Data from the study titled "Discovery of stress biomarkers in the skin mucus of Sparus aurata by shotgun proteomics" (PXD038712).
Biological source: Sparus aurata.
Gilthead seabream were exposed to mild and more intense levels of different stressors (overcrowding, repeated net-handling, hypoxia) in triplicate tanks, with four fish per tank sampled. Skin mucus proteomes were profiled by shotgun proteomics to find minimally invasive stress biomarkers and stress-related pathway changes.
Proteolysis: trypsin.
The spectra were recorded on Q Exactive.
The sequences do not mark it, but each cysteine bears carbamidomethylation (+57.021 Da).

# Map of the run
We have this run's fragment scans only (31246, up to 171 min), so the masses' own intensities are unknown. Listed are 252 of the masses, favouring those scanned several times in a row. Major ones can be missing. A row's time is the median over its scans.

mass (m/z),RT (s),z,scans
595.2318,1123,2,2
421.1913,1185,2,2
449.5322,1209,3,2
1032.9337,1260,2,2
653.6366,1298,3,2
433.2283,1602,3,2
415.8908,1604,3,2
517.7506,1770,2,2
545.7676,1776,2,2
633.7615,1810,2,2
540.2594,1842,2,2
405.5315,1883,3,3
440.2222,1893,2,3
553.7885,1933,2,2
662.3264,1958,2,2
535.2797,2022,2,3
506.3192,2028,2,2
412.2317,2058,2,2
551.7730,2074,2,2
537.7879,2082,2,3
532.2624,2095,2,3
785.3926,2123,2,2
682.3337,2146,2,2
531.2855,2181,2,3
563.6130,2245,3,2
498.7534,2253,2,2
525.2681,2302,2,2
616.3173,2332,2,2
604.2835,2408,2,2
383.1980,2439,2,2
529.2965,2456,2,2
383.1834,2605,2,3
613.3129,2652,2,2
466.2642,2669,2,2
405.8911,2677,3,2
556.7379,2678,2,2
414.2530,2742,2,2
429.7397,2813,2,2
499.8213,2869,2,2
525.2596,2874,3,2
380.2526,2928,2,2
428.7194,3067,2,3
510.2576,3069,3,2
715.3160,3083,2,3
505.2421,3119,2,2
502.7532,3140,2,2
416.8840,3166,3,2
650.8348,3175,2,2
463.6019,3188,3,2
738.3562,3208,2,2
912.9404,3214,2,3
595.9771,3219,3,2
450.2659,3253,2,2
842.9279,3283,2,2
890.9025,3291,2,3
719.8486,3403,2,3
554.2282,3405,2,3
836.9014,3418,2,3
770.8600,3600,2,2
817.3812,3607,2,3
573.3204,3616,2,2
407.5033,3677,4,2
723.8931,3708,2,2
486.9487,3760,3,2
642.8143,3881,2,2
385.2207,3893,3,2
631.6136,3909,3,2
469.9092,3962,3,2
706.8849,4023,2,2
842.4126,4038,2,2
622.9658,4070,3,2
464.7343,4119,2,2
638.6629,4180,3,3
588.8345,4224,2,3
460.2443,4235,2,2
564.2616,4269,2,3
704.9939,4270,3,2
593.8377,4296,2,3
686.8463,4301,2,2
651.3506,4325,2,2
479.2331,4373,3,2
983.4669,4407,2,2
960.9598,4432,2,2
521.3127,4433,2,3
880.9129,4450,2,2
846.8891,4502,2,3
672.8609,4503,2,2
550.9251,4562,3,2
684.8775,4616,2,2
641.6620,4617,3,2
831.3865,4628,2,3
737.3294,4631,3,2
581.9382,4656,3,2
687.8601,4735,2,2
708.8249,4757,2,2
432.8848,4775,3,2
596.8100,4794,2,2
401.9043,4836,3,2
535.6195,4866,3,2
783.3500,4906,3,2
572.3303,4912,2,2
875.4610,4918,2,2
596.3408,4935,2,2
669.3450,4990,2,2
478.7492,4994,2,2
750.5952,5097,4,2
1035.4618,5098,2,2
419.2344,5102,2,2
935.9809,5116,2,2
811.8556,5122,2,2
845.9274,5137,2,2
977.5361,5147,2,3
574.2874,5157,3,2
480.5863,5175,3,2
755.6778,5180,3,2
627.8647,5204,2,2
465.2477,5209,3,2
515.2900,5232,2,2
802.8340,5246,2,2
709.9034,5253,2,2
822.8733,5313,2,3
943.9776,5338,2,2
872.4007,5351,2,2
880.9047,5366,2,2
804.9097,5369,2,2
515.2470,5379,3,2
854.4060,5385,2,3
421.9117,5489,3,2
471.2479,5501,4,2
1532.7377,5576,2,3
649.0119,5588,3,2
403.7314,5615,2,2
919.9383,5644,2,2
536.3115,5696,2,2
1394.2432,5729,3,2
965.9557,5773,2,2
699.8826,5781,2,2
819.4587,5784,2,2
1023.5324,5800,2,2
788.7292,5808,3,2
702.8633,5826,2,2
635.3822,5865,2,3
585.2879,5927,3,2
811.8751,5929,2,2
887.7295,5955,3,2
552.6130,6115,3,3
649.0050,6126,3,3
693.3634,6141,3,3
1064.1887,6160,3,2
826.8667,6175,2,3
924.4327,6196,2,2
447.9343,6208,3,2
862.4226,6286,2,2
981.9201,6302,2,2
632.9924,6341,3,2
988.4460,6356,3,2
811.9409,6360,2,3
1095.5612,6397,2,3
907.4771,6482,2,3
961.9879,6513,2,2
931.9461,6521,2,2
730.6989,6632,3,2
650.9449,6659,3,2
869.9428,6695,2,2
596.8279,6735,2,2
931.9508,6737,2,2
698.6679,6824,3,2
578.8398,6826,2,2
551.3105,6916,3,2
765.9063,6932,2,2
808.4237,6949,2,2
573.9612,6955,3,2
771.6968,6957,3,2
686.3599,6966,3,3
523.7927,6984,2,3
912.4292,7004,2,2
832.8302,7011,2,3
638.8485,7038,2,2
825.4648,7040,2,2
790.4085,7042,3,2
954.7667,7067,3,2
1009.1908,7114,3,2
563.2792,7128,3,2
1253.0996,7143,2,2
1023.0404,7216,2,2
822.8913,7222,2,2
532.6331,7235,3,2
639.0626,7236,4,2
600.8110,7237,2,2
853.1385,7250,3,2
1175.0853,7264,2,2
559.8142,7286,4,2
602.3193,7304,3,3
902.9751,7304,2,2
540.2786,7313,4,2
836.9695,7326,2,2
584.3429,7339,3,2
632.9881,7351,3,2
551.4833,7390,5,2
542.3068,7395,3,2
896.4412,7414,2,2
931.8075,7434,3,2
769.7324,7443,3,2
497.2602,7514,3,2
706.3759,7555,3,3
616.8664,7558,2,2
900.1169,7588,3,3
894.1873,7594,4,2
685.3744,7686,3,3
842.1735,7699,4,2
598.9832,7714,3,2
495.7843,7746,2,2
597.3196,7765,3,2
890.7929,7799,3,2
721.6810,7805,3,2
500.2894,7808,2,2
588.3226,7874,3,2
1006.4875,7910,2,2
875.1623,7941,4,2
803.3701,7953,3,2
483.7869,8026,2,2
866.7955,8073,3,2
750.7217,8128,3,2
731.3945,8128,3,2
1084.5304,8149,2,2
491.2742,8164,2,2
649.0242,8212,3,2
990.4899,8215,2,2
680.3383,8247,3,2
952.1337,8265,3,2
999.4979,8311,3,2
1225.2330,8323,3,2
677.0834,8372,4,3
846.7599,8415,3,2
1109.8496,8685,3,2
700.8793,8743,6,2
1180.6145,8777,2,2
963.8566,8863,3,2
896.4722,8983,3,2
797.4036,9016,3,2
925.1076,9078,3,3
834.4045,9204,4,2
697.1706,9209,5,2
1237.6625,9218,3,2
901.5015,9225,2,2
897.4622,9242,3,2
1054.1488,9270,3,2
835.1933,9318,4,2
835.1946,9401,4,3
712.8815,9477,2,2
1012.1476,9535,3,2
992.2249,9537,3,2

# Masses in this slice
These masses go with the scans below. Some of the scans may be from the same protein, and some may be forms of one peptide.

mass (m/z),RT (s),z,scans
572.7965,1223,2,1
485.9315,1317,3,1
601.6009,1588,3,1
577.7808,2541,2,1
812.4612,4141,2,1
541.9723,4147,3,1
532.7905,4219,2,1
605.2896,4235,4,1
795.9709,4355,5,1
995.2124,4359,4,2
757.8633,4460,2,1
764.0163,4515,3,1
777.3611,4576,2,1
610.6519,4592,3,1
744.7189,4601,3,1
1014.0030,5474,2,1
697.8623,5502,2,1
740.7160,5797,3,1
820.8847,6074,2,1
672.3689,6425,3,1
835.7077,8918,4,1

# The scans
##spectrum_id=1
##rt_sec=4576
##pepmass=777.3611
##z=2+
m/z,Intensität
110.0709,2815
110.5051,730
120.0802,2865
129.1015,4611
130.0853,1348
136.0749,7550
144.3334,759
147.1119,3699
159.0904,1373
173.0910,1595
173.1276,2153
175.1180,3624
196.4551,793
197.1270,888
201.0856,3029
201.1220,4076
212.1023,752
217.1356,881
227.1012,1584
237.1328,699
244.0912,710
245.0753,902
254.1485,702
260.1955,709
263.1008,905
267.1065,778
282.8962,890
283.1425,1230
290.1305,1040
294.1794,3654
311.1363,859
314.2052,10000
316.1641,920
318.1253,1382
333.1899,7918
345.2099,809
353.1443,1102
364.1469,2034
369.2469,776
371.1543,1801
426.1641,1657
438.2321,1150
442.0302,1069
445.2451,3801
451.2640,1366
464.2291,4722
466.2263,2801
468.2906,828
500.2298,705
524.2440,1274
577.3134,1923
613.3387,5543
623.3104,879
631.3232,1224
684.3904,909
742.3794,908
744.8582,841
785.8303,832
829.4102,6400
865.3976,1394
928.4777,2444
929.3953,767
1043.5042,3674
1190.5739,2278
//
Top hit: AEYFDVSEPVQNR, 90%
Protein: Pre-mRNA-splicing factor SYF1 (XAB2, A0A671XFX3)
Fragment assignments: immonium F = 120.0802, immonium Y = 136.0749, a2 = 173.0910, y1 = 175.1180, b2 = 201.0856, b3 = 364.1469, internal YFD = 426.1641, y5 = 613.3387, y6 = 742.3794, y7 = 829.4102, y8 = 928.4777, y9 = 1043.5042, y10 = 1190.5739

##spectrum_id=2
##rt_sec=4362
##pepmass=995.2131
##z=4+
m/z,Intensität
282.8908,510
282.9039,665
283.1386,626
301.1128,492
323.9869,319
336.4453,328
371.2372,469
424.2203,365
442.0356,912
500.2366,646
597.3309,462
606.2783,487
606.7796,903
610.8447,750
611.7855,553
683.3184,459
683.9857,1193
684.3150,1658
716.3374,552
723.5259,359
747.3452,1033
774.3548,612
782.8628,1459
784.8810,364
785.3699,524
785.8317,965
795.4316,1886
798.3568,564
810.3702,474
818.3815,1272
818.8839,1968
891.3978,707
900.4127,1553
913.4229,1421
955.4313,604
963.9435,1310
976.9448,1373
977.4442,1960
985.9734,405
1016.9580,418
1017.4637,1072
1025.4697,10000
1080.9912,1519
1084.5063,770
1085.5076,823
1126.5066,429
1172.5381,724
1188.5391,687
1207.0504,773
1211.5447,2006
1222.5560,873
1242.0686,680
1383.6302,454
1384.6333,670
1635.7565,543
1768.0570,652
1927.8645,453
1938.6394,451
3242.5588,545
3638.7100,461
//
Top hit: GGGEIPHHQPSNPGQAAYQPPAASQNYHCEPTPEPVR picked at isotope +2, 85%
Protein: LIM and SH3 domain protein 1 (LASP1, A0A671W8L0)
Fragment assignments: internal PGQ = 283.1386, b4 = 301.1128, y3 = 371.2372, internal PPAAS = 424.2203, internal PHHQ = 500.2366, y5 = 597.3309, b12 2+ = 606.2783, b12 2+ isotope = 606.7796, b14 2+ = 683.3184, y18 3+ = 683.9857, internal PHHQPS = 684.3150, b15 2+ = 747.3452, b16-NH3 2+ = 774.3548, b16 2+ = 782.8628, b8 = 785.3699, y7 = 795.4316, b17 2+ = 818.3815, b17 2+ isotope = 818.8839, b18-NH3 2+ = 891.3978, b9 = 913.4229, b19-NH3 2+ = 955.4313, b19 2+ = 963.9435, y17 2+ = 976.9448, y17 2+ isotope = 977.4442, y18-NH3 2+ = 1016.9580, y18-NH3 2+ isotope = 1017.4637, y18 2+ = 1025.4697, y19-NH3 2+ = 1080.9912, y9 = 1084.5063, y9 isotope = 1085.5076, b12 = 1211.5447, y22 2+ = 1242.0686, y11 = 1384.6333, b17 = 1635.7565

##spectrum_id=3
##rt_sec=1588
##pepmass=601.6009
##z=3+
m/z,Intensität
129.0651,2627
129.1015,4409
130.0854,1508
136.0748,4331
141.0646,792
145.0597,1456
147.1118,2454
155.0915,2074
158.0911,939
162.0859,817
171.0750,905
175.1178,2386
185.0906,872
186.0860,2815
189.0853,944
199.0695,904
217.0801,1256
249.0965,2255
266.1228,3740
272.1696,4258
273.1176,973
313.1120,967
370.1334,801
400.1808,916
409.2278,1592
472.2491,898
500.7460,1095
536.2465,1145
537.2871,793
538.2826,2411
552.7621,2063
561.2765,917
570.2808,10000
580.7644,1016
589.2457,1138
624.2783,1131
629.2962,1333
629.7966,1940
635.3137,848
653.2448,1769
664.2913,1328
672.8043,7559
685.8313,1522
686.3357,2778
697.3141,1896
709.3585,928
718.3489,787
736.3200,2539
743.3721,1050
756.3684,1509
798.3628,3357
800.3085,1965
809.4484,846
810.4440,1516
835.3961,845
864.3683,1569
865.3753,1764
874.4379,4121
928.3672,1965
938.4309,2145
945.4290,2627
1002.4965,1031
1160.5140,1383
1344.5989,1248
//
Top hit: AGGGSEPSSQFTCQHPR, 99%
Protein: Tubulin-specific chaperone E (tbce, A0A671VGP7)
Fragment assignments: b2 = 129.0651, a3 = 158.0911, y1 = 175.1178, b3 = 186.0860, y2 = 272.1696, internal PSSQ = 400.1808, y3 = 409.2278, y4 = 537.2871, y9 2+ = 580.7644, y10 2+ = 624.2783, y11-NH3 2+ = 664.2913, y11 2+ = 672.8043, y5 = 697.3141, y6 = 798.3628, y7 = 945.4290, y9 = 1160.5140, y11 = 1344.5989

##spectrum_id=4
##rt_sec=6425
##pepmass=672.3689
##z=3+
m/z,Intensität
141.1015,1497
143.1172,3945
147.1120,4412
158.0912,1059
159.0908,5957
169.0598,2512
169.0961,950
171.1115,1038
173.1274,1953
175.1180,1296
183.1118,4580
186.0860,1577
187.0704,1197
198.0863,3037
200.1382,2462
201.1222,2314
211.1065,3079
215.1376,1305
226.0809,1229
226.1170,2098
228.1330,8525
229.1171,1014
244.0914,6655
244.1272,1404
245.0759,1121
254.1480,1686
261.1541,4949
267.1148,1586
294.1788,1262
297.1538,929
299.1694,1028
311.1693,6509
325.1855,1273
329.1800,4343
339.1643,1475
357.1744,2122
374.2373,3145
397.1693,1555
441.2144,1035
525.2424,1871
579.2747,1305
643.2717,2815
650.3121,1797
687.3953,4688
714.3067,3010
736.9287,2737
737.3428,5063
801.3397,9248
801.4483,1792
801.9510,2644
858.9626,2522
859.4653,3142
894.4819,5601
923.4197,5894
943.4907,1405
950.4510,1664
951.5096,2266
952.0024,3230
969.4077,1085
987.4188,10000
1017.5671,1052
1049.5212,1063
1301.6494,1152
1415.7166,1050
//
Top hit: LNADEVSLRPAQSFILNK, 99%
Protein: Eukaryotic translation initiation factor 4 gamma 2 (EIF4G2, A0A671XJ53)
Fragment assignments: y1 = 147.1120, a2 = 200.1382, b2-NH3 = 211.1065, b2 = 228.1330, y2-NH3 = 244.1272, y2 = 261.1541, internal PAQ = 297.1538, b3 = 299.1694, y3 = 374.2373, b4-NH3 = 397.1693, y12 2+ = 687.3953, y13 2+ = 736.9287, y14 2+ = 801.4483, y14 2+ isotope = 801.9510, y15 2+ = 858.9626, y15 2+ isotope = 859.4653, y16 2+ = 894.4819, y17 2+ = 951.5096, y9 = 1017.5671

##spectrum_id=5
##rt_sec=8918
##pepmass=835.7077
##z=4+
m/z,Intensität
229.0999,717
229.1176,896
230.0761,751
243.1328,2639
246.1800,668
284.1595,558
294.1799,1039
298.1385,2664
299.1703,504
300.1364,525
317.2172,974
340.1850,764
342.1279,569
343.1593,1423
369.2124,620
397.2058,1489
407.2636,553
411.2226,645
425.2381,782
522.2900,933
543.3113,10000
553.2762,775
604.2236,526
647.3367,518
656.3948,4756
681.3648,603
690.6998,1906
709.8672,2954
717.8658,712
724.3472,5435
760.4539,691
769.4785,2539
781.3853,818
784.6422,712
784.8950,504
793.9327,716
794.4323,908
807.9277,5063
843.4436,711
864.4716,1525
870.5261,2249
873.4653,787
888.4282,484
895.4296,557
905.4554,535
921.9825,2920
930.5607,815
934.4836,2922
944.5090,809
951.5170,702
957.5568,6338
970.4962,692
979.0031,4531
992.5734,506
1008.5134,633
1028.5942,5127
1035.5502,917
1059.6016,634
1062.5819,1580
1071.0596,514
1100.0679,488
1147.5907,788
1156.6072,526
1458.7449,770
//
Top hit: LEPPVLDSDPLKPMAGPVLDNLASTLLPEAVK, 90%
Protein: Calpastatin (cast, A0A671UB68)
Fragment assignments: b2 = 243.1328, y2 = 246.1800, internal PPV = 294.1799, internal PEA = 298.1385, internal NLA = 299.1703, internal PMA = 300.1364, y3 = 317.2172, b3 = 340.1850, internal LDN = 343.1593, internal PEAV = 397.2058, internal PPVL = 407.2636, internal LPEA = 411.2226, internal PVLD = 425.2381, internal PPVLD = 522.2900, y5 = 543.3113, internal PMAGPV = 553.2762, y6 = 656.3948, y7 = 769.4785, y8 = 870.5261, y9 = 957.5568, y10 = 1028.5942, b21 2+ = 1100.0679, b22 2+ = 1156.6072

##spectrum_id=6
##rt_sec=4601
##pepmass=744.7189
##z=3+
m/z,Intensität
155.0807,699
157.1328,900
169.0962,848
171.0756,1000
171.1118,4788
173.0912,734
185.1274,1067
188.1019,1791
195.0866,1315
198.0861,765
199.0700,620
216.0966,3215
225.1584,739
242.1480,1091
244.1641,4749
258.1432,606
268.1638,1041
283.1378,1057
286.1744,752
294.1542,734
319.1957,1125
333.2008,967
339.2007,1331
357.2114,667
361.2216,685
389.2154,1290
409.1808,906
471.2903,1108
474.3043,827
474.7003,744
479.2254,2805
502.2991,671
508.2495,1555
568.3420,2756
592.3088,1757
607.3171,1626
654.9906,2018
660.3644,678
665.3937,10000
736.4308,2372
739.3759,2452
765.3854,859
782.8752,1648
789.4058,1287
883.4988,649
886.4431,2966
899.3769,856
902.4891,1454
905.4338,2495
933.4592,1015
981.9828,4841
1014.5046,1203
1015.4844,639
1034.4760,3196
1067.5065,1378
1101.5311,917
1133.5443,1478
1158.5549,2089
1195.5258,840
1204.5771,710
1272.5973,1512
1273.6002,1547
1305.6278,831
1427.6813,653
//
Top hit: GHVDVVSASSAGPANFAPPPVQK, 99%
Protein: Calpastatin (cast, A0A671UB68)
Fragment assignments: b2 = 195.0866, internal SAG-H2O = 198.0861, internal SAG = 216.0966, y2-NH3 = 258.1432, internal PAN = 283.1378, b3 = 294.1542, y6 2+ = 333.2008, y3-NH3 = 357.2114, b4 = 409.1808, y4 = 471.2903, b5 = 508.2495, y5 = 568.3420, b6 = 607.3171, y6 = 665.3937, y7 = 736.4308, b8 = 765.3854, y8 = 883.4988, b12 = 1067.5065
Probably mixed in: ALTAVEGDCDVVLK [z=2] - b2 = 185.1274, b3 = 286.1744, y8 = 905.4338, y9 = 1034.4760, y10 = 1133.5443, y11 = 1204.5771, y12 = 1305.6278

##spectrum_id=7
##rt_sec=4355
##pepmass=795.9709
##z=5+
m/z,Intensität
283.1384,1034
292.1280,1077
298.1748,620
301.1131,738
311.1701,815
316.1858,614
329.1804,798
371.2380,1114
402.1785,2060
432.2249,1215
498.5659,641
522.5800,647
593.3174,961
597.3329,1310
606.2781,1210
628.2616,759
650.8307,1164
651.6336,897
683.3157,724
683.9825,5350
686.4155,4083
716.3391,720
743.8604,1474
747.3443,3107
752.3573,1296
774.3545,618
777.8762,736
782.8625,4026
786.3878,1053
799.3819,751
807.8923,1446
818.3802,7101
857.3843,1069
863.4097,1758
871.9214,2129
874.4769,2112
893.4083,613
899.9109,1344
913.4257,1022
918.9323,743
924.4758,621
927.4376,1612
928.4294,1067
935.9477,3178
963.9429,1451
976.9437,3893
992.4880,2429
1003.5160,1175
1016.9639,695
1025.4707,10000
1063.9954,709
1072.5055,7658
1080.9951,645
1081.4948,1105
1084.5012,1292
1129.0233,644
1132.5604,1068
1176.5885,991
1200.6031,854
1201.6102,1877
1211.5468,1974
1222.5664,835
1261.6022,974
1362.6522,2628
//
Top hit: GGGEIPHHQPSNPGQAAYQPPAASQNYHCEPTPEPVR, 90%
Protein: LIM and SH3 domain protein 1 (LASP1, A0A671W8L0)
Fragment assignments: internal PGQ = 283.1384, internal YQ = 292.1280, b4 = 301.1131, y3 = 371.2380, b15 3+ = 498.5659, y5 = 597.3329, b12 2+ = 606.2781, y17 3+ = 651.6336, b14 2+ = 683.3157, y18 3+ = 683.9825, b15 2+ = 747.3443, b16-NH3 2+ = 774.3545, b16 2+ = 782.8625, b17 2+ = 818.3802, y14 2+ = 857.3843, b18 2+ = 899.9109, b9 = 913.4257, y8 = 924.4758, b19 2+ = 963.9429, y17 2+ = 976.9437, y18-NH3 2+ = 1016.9639, y18 2+ = 1025.4707, y19-NH3 2+ = 1080.9951, y19-NH3 2+ isotope = 1081.4948, y9 = 1084.5012, b12 = 1211.5468

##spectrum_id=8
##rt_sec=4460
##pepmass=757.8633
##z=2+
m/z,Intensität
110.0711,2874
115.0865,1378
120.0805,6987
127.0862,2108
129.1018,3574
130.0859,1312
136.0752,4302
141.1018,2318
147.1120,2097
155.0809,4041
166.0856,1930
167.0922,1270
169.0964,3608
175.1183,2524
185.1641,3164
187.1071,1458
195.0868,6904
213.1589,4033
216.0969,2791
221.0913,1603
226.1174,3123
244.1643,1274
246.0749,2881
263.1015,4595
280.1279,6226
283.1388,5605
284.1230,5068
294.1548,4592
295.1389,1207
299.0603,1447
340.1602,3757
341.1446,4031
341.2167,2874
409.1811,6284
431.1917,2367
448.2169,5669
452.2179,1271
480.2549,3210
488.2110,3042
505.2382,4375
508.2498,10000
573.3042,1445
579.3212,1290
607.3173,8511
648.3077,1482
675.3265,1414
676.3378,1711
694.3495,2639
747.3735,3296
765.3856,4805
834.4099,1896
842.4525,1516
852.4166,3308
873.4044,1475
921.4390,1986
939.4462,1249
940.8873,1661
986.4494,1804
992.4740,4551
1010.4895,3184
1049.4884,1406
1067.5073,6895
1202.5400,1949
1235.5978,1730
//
Compared with scan 6, the neutral mass is about 717.42 Da lighter. Recurring here: scan 6's b2, b3, b4, b5, b6, b8 and b12.
Top hit: GHVDVVSASSAGPANF, 99%
Protein: Calpastatin (cast, A0A671UB68)
Fragment assignments: immonium H = 110.0711, immonium F = 120.0805, internal GP-CO = 127.0862, internal PA-CO = 141.1018, internal GP = 155.0809, y1 = 166.0856, a2 = 167.0922, internal PA = 169.0964, internal VS = 187.1071, b2 = 195.0868, internal SAG = 216.0969, internal AGP = 226.1174, y2-NH3 = 263.1015, y2 = 280.1279, internal PAN = 283.1388, b3 = 294.1548, internal GPAN = 340.1602, b4 = 409.1811, y4-NH3 = 431.1917, y4 = 448.2169, a5 = 480.2549, y5-NH3 = 488.2110, y5 = 505.2382, b5 = 508.2498, a6 = 579.3212, b6 = 607.3173, b15 2+ = 675.3265, b7-H2O = 676.3378, b7 = 694.3495, b8-H2O = 747.3735, b8 = 765.3856, b9-H2O = 834.4099, b9 = 852.4166, b10-H2O = 921.4390, b10 = 939.4462, b11-H2O = 992.4740, b11 = 1010.4895, b12-H2O = 1049.4884, b12 = 1067.5073, b14 = 1235.5978

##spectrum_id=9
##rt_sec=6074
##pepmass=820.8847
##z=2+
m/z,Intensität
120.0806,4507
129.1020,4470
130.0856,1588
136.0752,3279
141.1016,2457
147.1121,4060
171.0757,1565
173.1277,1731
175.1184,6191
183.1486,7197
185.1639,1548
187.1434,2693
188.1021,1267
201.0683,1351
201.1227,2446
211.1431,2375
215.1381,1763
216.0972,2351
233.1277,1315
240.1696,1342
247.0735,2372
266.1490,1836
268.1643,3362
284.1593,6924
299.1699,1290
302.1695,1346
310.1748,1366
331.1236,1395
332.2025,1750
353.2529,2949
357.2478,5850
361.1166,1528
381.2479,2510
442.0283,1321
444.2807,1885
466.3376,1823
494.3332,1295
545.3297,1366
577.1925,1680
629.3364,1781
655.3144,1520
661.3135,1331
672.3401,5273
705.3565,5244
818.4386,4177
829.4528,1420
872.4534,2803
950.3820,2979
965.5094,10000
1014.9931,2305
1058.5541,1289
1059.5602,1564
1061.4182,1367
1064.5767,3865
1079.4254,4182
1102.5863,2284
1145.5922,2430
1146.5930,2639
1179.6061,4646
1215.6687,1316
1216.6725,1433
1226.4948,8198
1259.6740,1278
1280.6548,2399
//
Top hit: MDNTDVFICTSPIK, 99%
Protein: 5',3'-nucleotidase, mitochondrial (NT5M, A0A671YBN6)
Fragment assignments: immonium F = 120.0806, y1-H2O = 129.1020, y1-NH3 = 130.0856, y1 = 147.1121, b2 = 247.0735, internal DNT = 331.1236, y3 = 357.2478, b3 = 361.1166, y4 = 444.2807, y5 = 545.3297, b5 = 577.1925, y6 = 705.3565, y7 = 818.4386, y8 = 965.5094, y9 = 1064.5767, b9-NH3 = 1079.4254, y10 = 1179.6061, y11 = 1280.6548

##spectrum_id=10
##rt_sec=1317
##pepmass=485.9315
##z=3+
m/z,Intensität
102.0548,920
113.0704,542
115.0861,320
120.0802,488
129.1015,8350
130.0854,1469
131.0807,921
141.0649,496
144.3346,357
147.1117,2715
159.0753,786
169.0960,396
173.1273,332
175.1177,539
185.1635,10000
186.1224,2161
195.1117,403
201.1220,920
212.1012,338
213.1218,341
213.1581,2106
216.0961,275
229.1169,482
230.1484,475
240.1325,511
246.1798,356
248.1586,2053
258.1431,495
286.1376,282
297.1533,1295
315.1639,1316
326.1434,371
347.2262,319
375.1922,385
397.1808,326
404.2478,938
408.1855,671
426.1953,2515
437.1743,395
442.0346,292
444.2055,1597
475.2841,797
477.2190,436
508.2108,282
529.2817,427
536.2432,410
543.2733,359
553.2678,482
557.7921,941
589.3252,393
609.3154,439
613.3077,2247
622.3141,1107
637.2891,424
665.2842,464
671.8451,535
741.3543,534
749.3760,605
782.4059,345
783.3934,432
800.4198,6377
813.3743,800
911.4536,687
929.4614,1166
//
Top hit: LVEGKEPNNAGVTK, 99%
Protein: Tubulin polymerization-promoting protein family member 3 (TPPP3, A0A671UNR2)
Fragment assignments: immonium E = 102.0548, y1-H2O = 129.1015, y1-NH3 = 130.0854, y1 = 147.1117, internal VT-CO = 173.1273, a2 = 185.1635, internal GK = 186.1224, internal VT = 201.1220, internal PN = 212.1012, b2 = 213.1581, internal VE = 229.1169, y2-H2O = 230.1484, internal KE-H2O = 240.1325, y2 = 248.1586, internal KE = 258.1431, internal VEG = 286.1376, internal EGK-H2O = 297.1533, internal EGK = 315.1639, internal PNN = 326.1434, y3 = 347.2262, internal PNNA = 397.1808, y4 = 404.2478, internal EGKE = 444.2055, y5 = 475.2841, y10 2+ = 529.2817, internal PNNAGV = 553.2678, y11 2+ = 557.7921, y6 = 589.3252, y12-H2O 2+ = 613.3077, y12 2+ = 622.3141, y13 2+ = 671.8451, y8-H2O = 782.4059, y8-NH3 = 783.3934, y8 = 800.4198, y9-H2O = 911.4536, y9 = 929.4614

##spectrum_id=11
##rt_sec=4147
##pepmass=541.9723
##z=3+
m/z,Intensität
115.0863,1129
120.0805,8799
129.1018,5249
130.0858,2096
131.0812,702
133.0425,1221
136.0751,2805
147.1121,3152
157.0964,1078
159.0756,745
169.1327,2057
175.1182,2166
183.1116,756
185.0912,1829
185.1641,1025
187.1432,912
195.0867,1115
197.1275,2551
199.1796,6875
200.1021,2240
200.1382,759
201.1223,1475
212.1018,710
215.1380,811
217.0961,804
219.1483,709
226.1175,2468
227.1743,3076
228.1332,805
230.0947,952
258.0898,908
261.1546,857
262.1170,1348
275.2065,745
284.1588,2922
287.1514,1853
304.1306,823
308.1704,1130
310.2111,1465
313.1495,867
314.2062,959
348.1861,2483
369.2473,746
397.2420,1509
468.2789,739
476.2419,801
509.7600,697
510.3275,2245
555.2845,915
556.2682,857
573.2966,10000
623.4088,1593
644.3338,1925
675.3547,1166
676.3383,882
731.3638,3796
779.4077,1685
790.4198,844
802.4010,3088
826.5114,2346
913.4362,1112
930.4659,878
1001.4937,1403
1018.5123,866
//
Top hit: LLSPVIAQASAPQSNK, 99%
Protein: Nuclear pore complex protein Nup93 (NUP93, A0A671V5B0)
Fragment assignments: y1-H2O = 129.1018, y1-NH3 = 130.0858, y2 2+ = 131.0812, y1 = 147.1121, internal SP-CO = 157.0964, internal AS = 159.0756, internal PV-CO = 169.1327, internal LS-H2O = 183.1116, internal SP = 185.0912, internal PV = 197.1275, a2 = 199.1796, internal AQ = 200.1021, internal LS = 201.1223, internal PQ = 226.1175, b2 = 227.1743, y2 = 261.1546, internal SPV = 284.1588, y5 2+ = 287.1514, internal PVI = 310.2111, internal PQS = 313.1495, b3 = 314.2062, y3 = 348.1861, internal LSPV = 397.2420, y4 = 476.2419, b5 = 510.3275, y5-H2O = 555.2845, y5-NH3 = 556.2682, y5 = 573.2966, b6 = 623.4088, y6 = 644.3338, y7 = 731.3638, y8 = 802.4010, y9-NH3 = 913.4362, y9 = 930.4659, y10 = 1001.4937

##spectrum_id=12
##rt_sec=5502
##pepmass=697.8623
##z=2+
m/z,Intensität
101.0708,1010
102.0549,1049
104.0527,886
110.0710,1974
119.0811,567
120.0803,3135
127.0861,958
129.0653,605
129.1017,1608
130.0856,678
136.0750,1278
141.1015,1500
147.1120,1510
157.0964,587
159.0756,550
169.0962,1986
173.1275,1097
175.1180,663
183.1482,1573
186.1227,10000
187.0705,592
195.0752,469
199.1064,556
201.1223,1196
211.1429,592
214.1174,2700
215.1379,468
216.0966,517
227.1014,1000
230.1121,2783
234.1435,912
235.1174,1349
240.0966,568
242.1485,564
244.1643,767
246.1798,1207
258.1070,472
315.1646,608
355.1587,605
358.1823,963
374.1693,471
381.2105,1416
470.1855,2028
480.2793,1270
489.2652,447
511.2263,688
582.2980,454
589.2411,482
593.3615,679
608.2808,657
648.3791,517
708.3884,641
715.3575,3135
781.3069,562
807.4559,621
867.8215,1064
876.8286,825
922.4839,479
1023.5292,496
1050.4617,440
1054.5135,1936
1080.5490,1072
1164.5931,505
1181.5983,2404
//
Top hit: NVTGTDVDIVFSK, 99%
Protein: Tubulin polymerization-promoting protein family member 3 (TPPP3, A0A671UNR2)
Fragment assignments: immonium F = 120.0803, y1-H2O = 129.1017, y1-NH3 = 130.0856, y1 = 147.1120, internal TG = 159.0756, internal VT-CO = 173.1275, a2 = 186.1227, internal VT = 201.1223, b2 = 214.1174, y2 = 234.1435, b3 = 315.1646, b4-NH3 = 355.1587, y3 = 381.2105, y4 = 480.2793, y11-H2O 2+ = 582.2980, y5 = 593.3615, y6 = 708.3884, y7 = 807.4559, y8 = 922.4839, y9 = 1023.5292, y10 = 1080.5490, y11 = 1181.5983

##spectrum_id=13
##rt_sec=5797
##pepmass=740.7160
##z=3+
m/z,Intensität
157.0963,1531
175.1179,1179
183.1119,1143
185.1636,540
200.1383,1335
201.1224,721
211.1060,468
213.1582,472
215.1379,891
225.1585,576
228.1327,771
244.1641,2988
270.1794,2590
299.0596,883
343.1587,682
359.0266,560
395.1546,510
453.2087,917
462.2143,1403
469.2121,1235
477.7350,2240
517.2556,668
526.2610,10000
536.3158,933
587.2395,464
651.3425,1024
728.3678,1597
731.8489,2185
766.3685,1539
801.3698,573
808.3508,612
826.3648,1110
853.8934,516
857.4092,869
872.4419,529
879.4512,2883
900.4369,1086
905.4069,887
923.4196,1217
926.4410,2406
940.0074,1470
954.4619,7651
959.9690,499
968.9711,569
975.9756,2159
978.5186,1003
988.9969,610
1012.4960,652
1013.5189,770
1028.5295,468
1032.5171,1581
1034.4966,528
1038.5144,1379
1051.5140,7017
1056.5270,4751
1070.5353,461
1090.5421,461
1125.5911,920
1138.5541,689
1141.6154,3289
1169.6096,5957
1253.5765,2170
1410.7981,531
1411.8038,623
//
Top hit: GVLVGEREDTLPPEYRFDK, 90%
Protein: Calpastatin (cast, A0A671UB68)
Fragment assignments: b2 = 157.0963, internal VL-CO = 185.1636, internal VL = 213.1582, internal TL = 215.1379, b3 = 270.1794, y7 2+ = 477.7350, y8-H2O 2+ = 517.2556, y8 2+ = 526.2610, y5 = 728.3678, y6 = 857.4092, y15 2+ = 926.4410, y7 = 954.4619, y16 2+ = 975.9756, a10 = 1028.5295, y17 2+ = 1032.5171, y8-NH3 = 1034.4966, b10-H2O = 1038.5144, y8 = 1051.5140, b10 = 1056.5270, a11 = 1141.6154, b11 = 1169.6096

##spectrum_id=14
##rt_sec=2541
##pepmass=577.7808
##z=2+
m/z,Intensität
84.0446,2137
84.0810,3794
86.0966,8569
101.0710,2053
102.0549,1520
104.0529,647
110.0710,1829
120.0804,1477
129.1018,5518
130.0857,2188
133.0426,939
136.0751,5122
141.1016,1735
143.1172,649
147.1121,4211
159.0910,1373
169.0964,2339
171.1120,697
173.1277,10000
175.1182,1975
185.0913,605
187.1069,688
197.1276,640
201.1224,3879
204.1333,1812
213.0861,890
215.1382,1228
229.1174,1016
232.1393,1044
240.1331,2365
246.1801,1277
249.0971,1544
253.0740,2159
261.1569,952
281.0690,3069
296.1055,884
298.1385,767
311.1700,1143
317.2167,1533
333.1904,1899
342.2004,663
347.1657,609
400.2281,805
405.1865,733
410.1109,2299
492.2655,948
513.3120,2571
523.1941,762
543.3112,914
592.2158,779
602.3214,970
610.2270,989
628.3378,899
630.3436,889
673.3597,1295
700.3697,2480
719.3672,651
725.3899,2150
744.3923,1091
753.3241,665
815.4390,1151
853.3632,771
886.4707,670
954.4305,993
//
Top hit: TVCNSEFLGK, 90%
Protein: Eukaryotic translation initiation factor 4 gamma 2 (EIF4G2, A0A671XJ53)
Fragment assignments: immonium E-H2O = 84.0446, immonium K-NH3 = 84.0810, immonium L/I = 86.0966, immonium E = 102.0549, immonium F = 120.0804, y1-H2O = 129.1018, y1-NH3 = 130.0857, immonium C(cam) = 133.0426, y1 = 147.1121, a2 = 173.1277, y2-NH3 = 187.1069, b2 = 201.1224, y2 = 204.1333, y3 = 317.2167, y8 = 954.4305

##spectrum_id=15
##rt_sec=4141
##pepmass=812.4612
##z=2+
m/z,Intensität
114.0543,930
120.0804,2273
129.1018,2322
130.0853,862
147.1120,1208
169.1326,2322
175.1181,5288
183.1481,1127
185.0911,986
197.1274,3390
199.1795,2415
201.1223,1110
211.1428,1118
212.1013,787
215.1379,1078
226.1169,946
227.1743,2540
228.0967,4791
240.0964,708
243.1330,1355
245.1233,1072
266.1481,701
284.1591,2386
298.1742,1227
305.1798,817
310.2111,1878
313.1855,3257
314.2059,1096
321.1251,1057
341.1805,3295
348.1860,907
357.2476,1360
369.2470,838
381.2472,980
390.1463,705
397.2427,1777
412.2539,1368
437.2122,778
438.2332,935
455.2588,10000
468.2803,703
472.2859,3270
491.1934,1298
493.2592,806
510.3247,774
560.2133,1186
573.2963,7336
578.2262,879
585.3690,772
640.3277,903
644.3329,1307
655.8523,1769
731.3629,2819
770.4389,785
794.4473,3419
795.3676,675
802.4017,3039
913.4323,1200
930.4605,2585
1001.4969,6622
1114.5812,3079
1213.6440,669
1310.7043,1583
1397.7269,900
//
The same neutral mass as scan 11, at another charge and at about the same time. The peaks in common include scan 11's y1, y3, y5, y6, y7, y8, y9 and y10.
Top hit: LLSPVIAQASAPQSNK, 90%
Protein: Nuclear pore complex protein Nup93 (NUP93, A0A671V5B0)
Fragment assignments: y1-H2O = 129.1018, y1-NH3 = 130.0853, y1 = 147.1120, a2 = 199.1795, b2 = 227.1743, internal SPV-H2O = 266.1481, internal SPV = 284.1591, internal LSP = 298.1742, internal PVI = 310.2111, internal IAQ = 313.1855, b3 = 314.2059, y3 = 348.1860, internal PVIA = 381.2472, internal LSPV = 397.2427, internal VIAQ = 412.2539, b5 = 510.3247, y5 = 573.2963, y6 = 644.3329, y13 2+ = 655.8523, y7 = 731.3629, y8 = 802.4017, y9-NH3 = 913.4323, y9 = 930.4605, y10 = 1001.4969, y11 = 1114.5812, y12 = 1213.6440, y13 = 1310.7043, y14 = 1397.7269

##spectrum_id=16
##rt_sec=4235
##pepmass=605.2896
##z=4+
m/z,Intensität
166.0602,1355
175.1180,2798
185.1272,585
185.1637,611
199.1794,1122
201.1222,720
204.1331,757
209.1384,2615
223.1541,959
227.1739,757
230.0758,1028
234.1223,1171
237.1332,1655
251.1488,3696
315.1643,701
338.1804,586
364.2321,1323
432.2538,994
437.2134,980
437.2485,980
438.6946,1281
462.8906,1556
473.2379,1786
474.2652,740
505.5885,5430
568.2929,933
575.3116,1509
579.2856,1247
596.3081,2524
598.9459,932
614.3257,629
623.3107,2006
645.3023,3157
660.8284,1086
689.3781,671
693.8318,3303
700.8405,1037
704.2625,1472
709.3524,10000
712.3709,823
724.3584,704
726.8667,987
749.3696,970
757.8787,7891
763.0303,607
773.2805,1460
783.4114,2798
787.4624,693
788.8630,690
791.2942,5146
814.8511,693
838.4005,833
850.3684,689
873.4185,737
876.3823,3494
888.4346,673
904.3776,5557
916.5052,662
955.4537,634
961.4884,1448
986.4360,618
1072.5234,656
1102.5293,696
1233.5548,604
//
Top hit: MGERDDSLPPEFRPTEEERK, 90%
Protein: Calpastatin (cast, A0A671UB68)
Fragment assignments: internal SL = 201.1222, y3 = 432.2538, y11 3+ = 473.2379, y12 3+ = 505.5885, y9 2+ = 596.3081, y10 2+ = 660.8284, y11-NH3 2+ = 700.8405, b6 = 704.2625, y11 2+ = 709.3524, y12-NH3 2+ = 749.3696, y12 2+ = 757.8787, y19 3+ = 763.0303, b7-H2O = 773.2805, b7 = 791.2942, a8 = 876.3823, y7 = 888.4346, b8 = 904.3776
Probably mixed in: VLHEAEGHIVTCETNTGEVYR [z=4] - y1 = 175.1180, y2 = 338.1804, y3 = 437.2485, y5 = 623.3107, y6 = 724.3584, y7 = 838.4005, b8 = 873.4185

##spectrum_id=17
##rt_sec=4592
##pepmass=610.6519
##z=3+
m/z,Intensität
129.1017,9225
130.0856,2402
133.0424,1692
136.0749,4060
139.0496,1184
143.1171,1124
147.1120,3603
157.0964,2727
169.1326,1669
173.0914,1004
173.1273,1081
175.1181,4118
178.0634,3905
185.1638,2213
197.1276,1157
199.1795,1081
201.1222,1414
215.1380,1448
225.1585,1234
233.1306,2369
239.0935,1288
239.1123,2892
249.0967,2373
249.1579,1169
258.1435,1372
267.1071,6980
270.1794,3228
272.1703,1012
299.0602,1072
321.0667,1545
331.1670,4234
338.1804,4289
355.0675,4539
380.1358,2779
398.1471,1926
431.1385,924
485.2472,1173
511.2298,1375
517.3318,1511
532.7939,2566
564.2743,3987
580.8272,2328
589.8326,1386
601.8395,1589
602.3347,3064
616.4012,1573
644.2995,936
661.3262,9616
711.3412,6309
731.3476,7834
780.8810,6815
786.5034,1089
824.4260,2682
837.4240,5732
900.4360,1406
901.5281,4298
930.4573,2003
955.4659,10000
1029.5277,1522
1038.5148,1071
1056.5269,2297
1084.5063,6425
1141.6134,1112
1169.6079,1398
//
Relative to scan 13, this peptide measures about 390.19 Da lighter. Shared peaks include scan 13's b2, b3, b10 and b11. Moved by the same mass, divided by the ion's charge: scan 13's y5 to 338.1804 (y2 here), y7 to 564.2743 (y4 here), y8 to 661.3262 (y5 here), y8 2+ to 331.1670 (y5 2+ here), y15 2+ to 731.3476 (y12 2+ here).
Top hit: GVLVGEREDTLPPEYR, 99%
Protein: Calpastatin (cast, A0A671UB68)
Fragment assignments: a2 = 129.1017, immonium Y = 136.0749, b2 = 157.0964, y1 = 175.1181, internal TL-H2O = 197.1276, internal TL = 215.1380, b3 = 270.1794, y5 2+ = 331.1670, y2 = 338.1804, y4 = 564.2743, y5-NH3 = 644.2995, y5 = 661.3262, y12 2+ = 731.3476, y13 2+ = 780.8810, y14 2+ = 837.4240, b10-H2O = 1038.5148, b10 = 1056.5269, a11 = 1141.6134, b11 = 1169.6079

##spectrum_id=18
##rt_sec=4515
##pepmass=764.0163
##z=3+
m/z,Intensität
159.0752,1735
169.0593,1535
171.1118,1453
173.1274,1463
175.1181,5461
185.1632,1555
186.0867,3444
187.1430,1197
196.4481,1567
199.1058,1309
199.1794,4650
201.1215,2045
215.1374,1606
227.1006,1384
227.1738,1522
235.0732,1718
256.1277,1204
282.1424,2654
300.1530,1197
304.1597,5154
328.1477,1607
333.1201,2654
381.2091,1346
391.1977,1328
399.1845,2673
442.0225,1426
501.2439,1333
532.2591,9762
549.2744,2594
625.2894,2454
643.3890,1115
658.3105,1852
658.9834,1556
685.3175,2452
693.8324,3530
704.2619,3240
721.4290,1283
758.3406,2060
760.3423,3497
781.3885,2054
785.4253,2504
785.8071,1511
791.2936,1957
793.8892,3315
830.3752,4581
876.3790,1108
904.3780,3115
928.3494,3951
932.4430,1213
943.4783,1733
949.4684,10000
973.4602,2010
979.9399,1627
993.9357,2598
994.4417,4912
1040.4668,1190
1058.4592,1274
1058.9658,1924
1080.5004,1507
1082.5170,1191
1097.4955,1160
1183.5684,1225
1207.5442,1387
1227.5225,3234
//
Compared with scan 16, the neutral mass is about 128.10 Da lighter. Shared peaks include scan 16's b6, b7 and b8. Shifted by that mass, divided by the ion's charge: that scan's y3 to 304.1597 (y2 here), y7 to 760.3423 (y6 here), y9 2+ to 532.2591 (y8 2+ here), y12 2+ to 693.8324 (y11 2+ here).
Top hit: MGERDDSLPPEFRPTEEER, 90%
Protein: Calpastatin (cast, A0A671UB68)
Fragment assignments: y1 = 175.1181, y2 = 304.1597, internal PTE = 328.1477, y8 2+ = 532.2591, y16 3+ = 658.3105, y11-NH3 2+ = 685.3175, y11 2+ = 693.8324, b6 = 704.2619, precursor-NH3 3+ = 758.3406, y6 = 760.3423, b7 = 791.2936, y13 2+ = 793.8892, a8 = 876.3790, b8 = 904.3780, b17 2+ = 993.9357, b17 2+ isotope = 994.4417, b18 2+ = 1058.4592, b18 2+ isotope = 1058.9658, b11 = 1227.5225

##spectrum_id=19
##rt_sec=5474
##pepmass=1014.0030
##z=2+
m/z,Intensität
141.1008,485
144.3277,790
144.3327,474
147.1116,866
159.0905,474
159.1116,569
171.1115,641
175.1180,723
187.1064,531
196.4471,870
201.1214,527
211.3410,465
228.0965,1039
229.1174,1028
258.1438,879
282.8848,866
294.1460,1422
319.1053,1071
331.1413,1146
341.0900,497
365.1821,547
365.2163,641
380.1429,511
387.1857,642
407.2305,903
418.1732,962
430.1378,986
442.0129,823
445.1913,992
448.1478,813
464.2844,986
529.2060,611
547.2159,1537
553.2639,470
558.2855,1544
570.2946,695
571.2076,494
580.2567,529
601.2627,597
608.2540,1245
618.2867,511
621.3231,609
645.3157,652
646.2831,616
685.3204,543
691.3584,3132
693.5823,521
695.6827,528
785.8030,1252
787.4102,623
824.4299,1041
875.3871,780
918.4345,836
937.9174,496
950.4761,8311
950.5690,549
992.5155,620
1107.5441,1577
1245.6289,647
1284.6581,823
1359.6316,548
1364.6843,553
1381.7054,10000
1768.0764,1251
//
Top hit: VESCAVPPVAVCLSPADQK, 90%
Protein: Calpastatin (cast, A0A671UB68)
Fragment assignments: y1 = 147.1116, a2 = 201.1214, b2 = 229.1174, y2-NH3 = 258.1438, internal SCA = 319.1053, internal CAV = 331.1413, internal AVPP = 365.2163, internal SCAV = 418.1732, internal ESCA = 448.1478, internal PPVAV = 464.2844, b5-H2O = 529.2060, b5 = 547.2159, y5 = 558.2855, a6 = 618.2867, y6 = 645.3157, b6 = 646.2831, y13 2+ = 691.3584, y8 = 918.4345, y12 = 1284.6581, y13 = 1381.7054

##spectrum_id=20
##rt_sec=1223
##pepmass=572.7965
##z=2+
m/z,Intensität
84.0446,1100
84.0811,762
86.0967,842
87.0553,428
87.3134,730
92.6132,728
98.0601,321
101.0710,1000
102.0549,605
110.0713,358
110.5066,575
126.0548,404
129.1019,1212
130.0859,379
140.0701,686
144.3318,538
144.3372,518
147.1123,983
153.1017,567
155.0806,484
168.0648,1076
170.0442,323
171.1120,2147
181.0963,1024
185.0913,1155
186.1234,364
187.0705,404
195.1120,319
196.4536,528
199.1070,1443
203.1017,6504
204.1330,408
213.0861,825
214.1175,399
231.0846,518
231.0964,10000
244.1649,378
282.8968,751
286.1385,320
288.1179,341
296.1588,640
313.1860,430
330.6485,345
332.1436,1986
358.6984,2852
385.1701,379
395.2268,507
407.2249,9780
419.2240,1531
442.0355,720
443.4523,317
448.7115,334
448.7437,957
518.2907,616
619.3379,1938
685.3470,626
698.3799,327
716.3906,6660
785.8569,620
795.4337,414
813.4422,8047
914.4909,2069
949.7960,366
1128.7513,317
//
Top hit: TETPPTVSQGK, 99%
Protein: Calpastatin (cast, A0A671UB68)
Fragment assignments: immonium E-H2O = 84.0446, immonium K-NH3 = 84.0811, immonium Q = 101.0710, immonium E = 102.0549, y1-H2O = 129.1019, y1-NH3 = 130.0859, y1 = 147.1123, internal TP-CO = 171.1120, internal TP-H2O = 181.0963, y2-H2O = 186.1234, internal PP = 195.1120, internal TP = 199.1070, a2 = 203.1017, y2 = 204.1330, b2-H2O = 213.0861, b2 = 231.0964, internal TPP = 296.1588, b3 = 332.1436, y7 2+ = 358.6984, internal PPTV = 395.2268, y8 2+ = 407.2249, y4 = 419.2240, y9-H2O 2+ = 448.7437, y5 = 518.2907, y6 = 619.3379, y7-H2O = 698.3799, y7 = 716.3906, y8-H2O = 795.4337, y8 = 813.4422, y9 = 914.4909

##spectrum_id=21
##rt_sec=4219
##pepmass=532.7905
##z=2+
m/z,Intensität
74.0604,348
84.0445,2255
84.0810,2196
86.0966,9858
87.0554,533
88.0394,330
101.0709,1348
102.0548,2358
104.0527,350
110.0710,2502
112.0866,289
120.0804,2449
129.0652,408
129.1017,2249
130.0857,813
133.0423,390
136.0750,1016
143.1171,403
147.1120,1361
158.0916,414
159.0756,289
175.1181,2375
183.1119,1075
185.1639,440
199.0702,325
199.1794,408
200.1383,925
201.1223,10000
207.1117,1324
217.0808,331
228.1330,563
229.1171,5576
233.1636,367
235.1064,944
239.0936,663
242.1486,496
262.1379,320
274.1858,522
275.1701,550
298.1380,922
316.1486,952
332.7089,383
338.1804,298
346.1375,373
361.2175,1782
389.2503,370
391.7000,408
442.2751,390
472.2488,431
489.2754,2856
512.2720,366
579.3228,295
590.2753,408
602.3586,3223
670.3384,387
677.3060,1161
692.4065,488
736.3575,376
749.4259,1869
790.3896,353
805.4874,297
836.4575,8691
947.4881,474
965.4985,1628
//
Top hit: VESFLQSVR, 99%
Protein: N-acetylgalactosamine kinase (GALK2, A0A671VW61)
Fragment assignments: immonium E-H2O = 84.0445, immonium L/I = 86.0966, immonium Q = 101.0709, immonium E = 102.0548, immonium R-NH3 = 112.0866, immonium F = 120.0804, y1-NH3 = 158.0916, y1 = 175.1181, internal ES-H2O = 199.0702, a2 = 201.1223, internal SF-CO = 207.1117, internal ES = 217.0808, b2 = 229.1171, internal SF = 235.1064, internal LQ = 242.1486, y2 = 274.1858, b3-H2O = 298.1380, b3 = 316.1486, y3 = 361.2175, y4-NH3 = 472.2488, y4 = 489.2754, y5 = 602.3586, y6 = 749.4259, y7 = 836.4575, y8-H2O = 947.4881, y8 = 965.4985

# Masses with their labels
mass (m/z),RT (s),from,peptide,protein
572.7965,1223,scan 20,TETPPTVSQGK,cast
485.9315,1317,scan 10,LVEGKEPNNAGVTK,TPPP3
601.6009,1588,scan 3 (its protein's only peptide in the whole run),AGGGSEPSSQFTCQHPR,tbce (rests on one peptide)
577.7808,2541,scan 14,TVCNSEFLGK,EIF4G2
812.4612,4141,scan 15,LLSPVIAQASAPQSNK,NUP93
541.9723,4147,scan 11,LLSPVIAQASAPQSNK,NUP93
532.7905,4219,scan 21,VESFLQSVR,GALK2
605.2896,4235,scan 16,MGERDDSLPPEFRPTEEERK,cast
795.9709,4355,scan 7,GGGEIPHHQPSNPGQAAYQPPAASQNYHCEPTPEPVR,LASP1
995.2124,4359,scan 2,GGGEIPHHQPSNPGQAAYQPPAASQNYHCEPTPEPVR picked at isotope +2,LASP1
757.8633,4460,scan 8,GHVDVVSASSAGPANF,cast
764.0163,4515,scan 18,MGERDDSLPPEFRPTEEER,cast
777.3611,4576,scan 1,AEYFDVSEPVQNR,XAB2
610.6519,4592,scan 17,GVLVGEREDTLPPEYR,cast
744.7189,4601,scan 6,GHVDVVSASSAGPANFAPPPVQK,cast
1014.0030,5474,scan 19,VESCAVPPVAVCLSPADQK,cast
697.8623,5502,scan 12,NVTGTDVDIVFSK,TPPP3
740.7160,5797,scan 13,GVLVGEREDTLPPEYRFDK,cast
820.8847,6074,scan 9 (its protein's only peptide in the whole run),MDNTDVFICTSPIK,NT5M (rests on one peptide)
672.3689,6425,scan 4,LNADEVSLRPAQSFILNK,EIF4G2
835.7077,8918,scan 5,LEPPVLDSDPLKPMAGPVLDNLASTLLPEAVK,cast

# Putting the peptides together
- Scans 4 and 14: 2 peptides of Eukaryotic translation initiation factor 4 gamma 2 (EIF4G2, A0A671XJ53). These scans cover residues 61-70 and 493-510 of its 923 residues.
- Scans 5, 6, 8, 13, 16, 17, 18, 19 and 20: 9 peptides of Calpastatin (cast, A0A671UB68). These scans cover residues 112-122, 302-324, 496-514, 746-764, 896-915 and 965-996 of its 1045 residues.
- Scans 10 and 12: 2 peptides of Tubulin polymerization-promoting protein family member 3 (TPPP3, A0A671UNR2). These scans cover residues 49-61 and 102-115 of its 178 residues.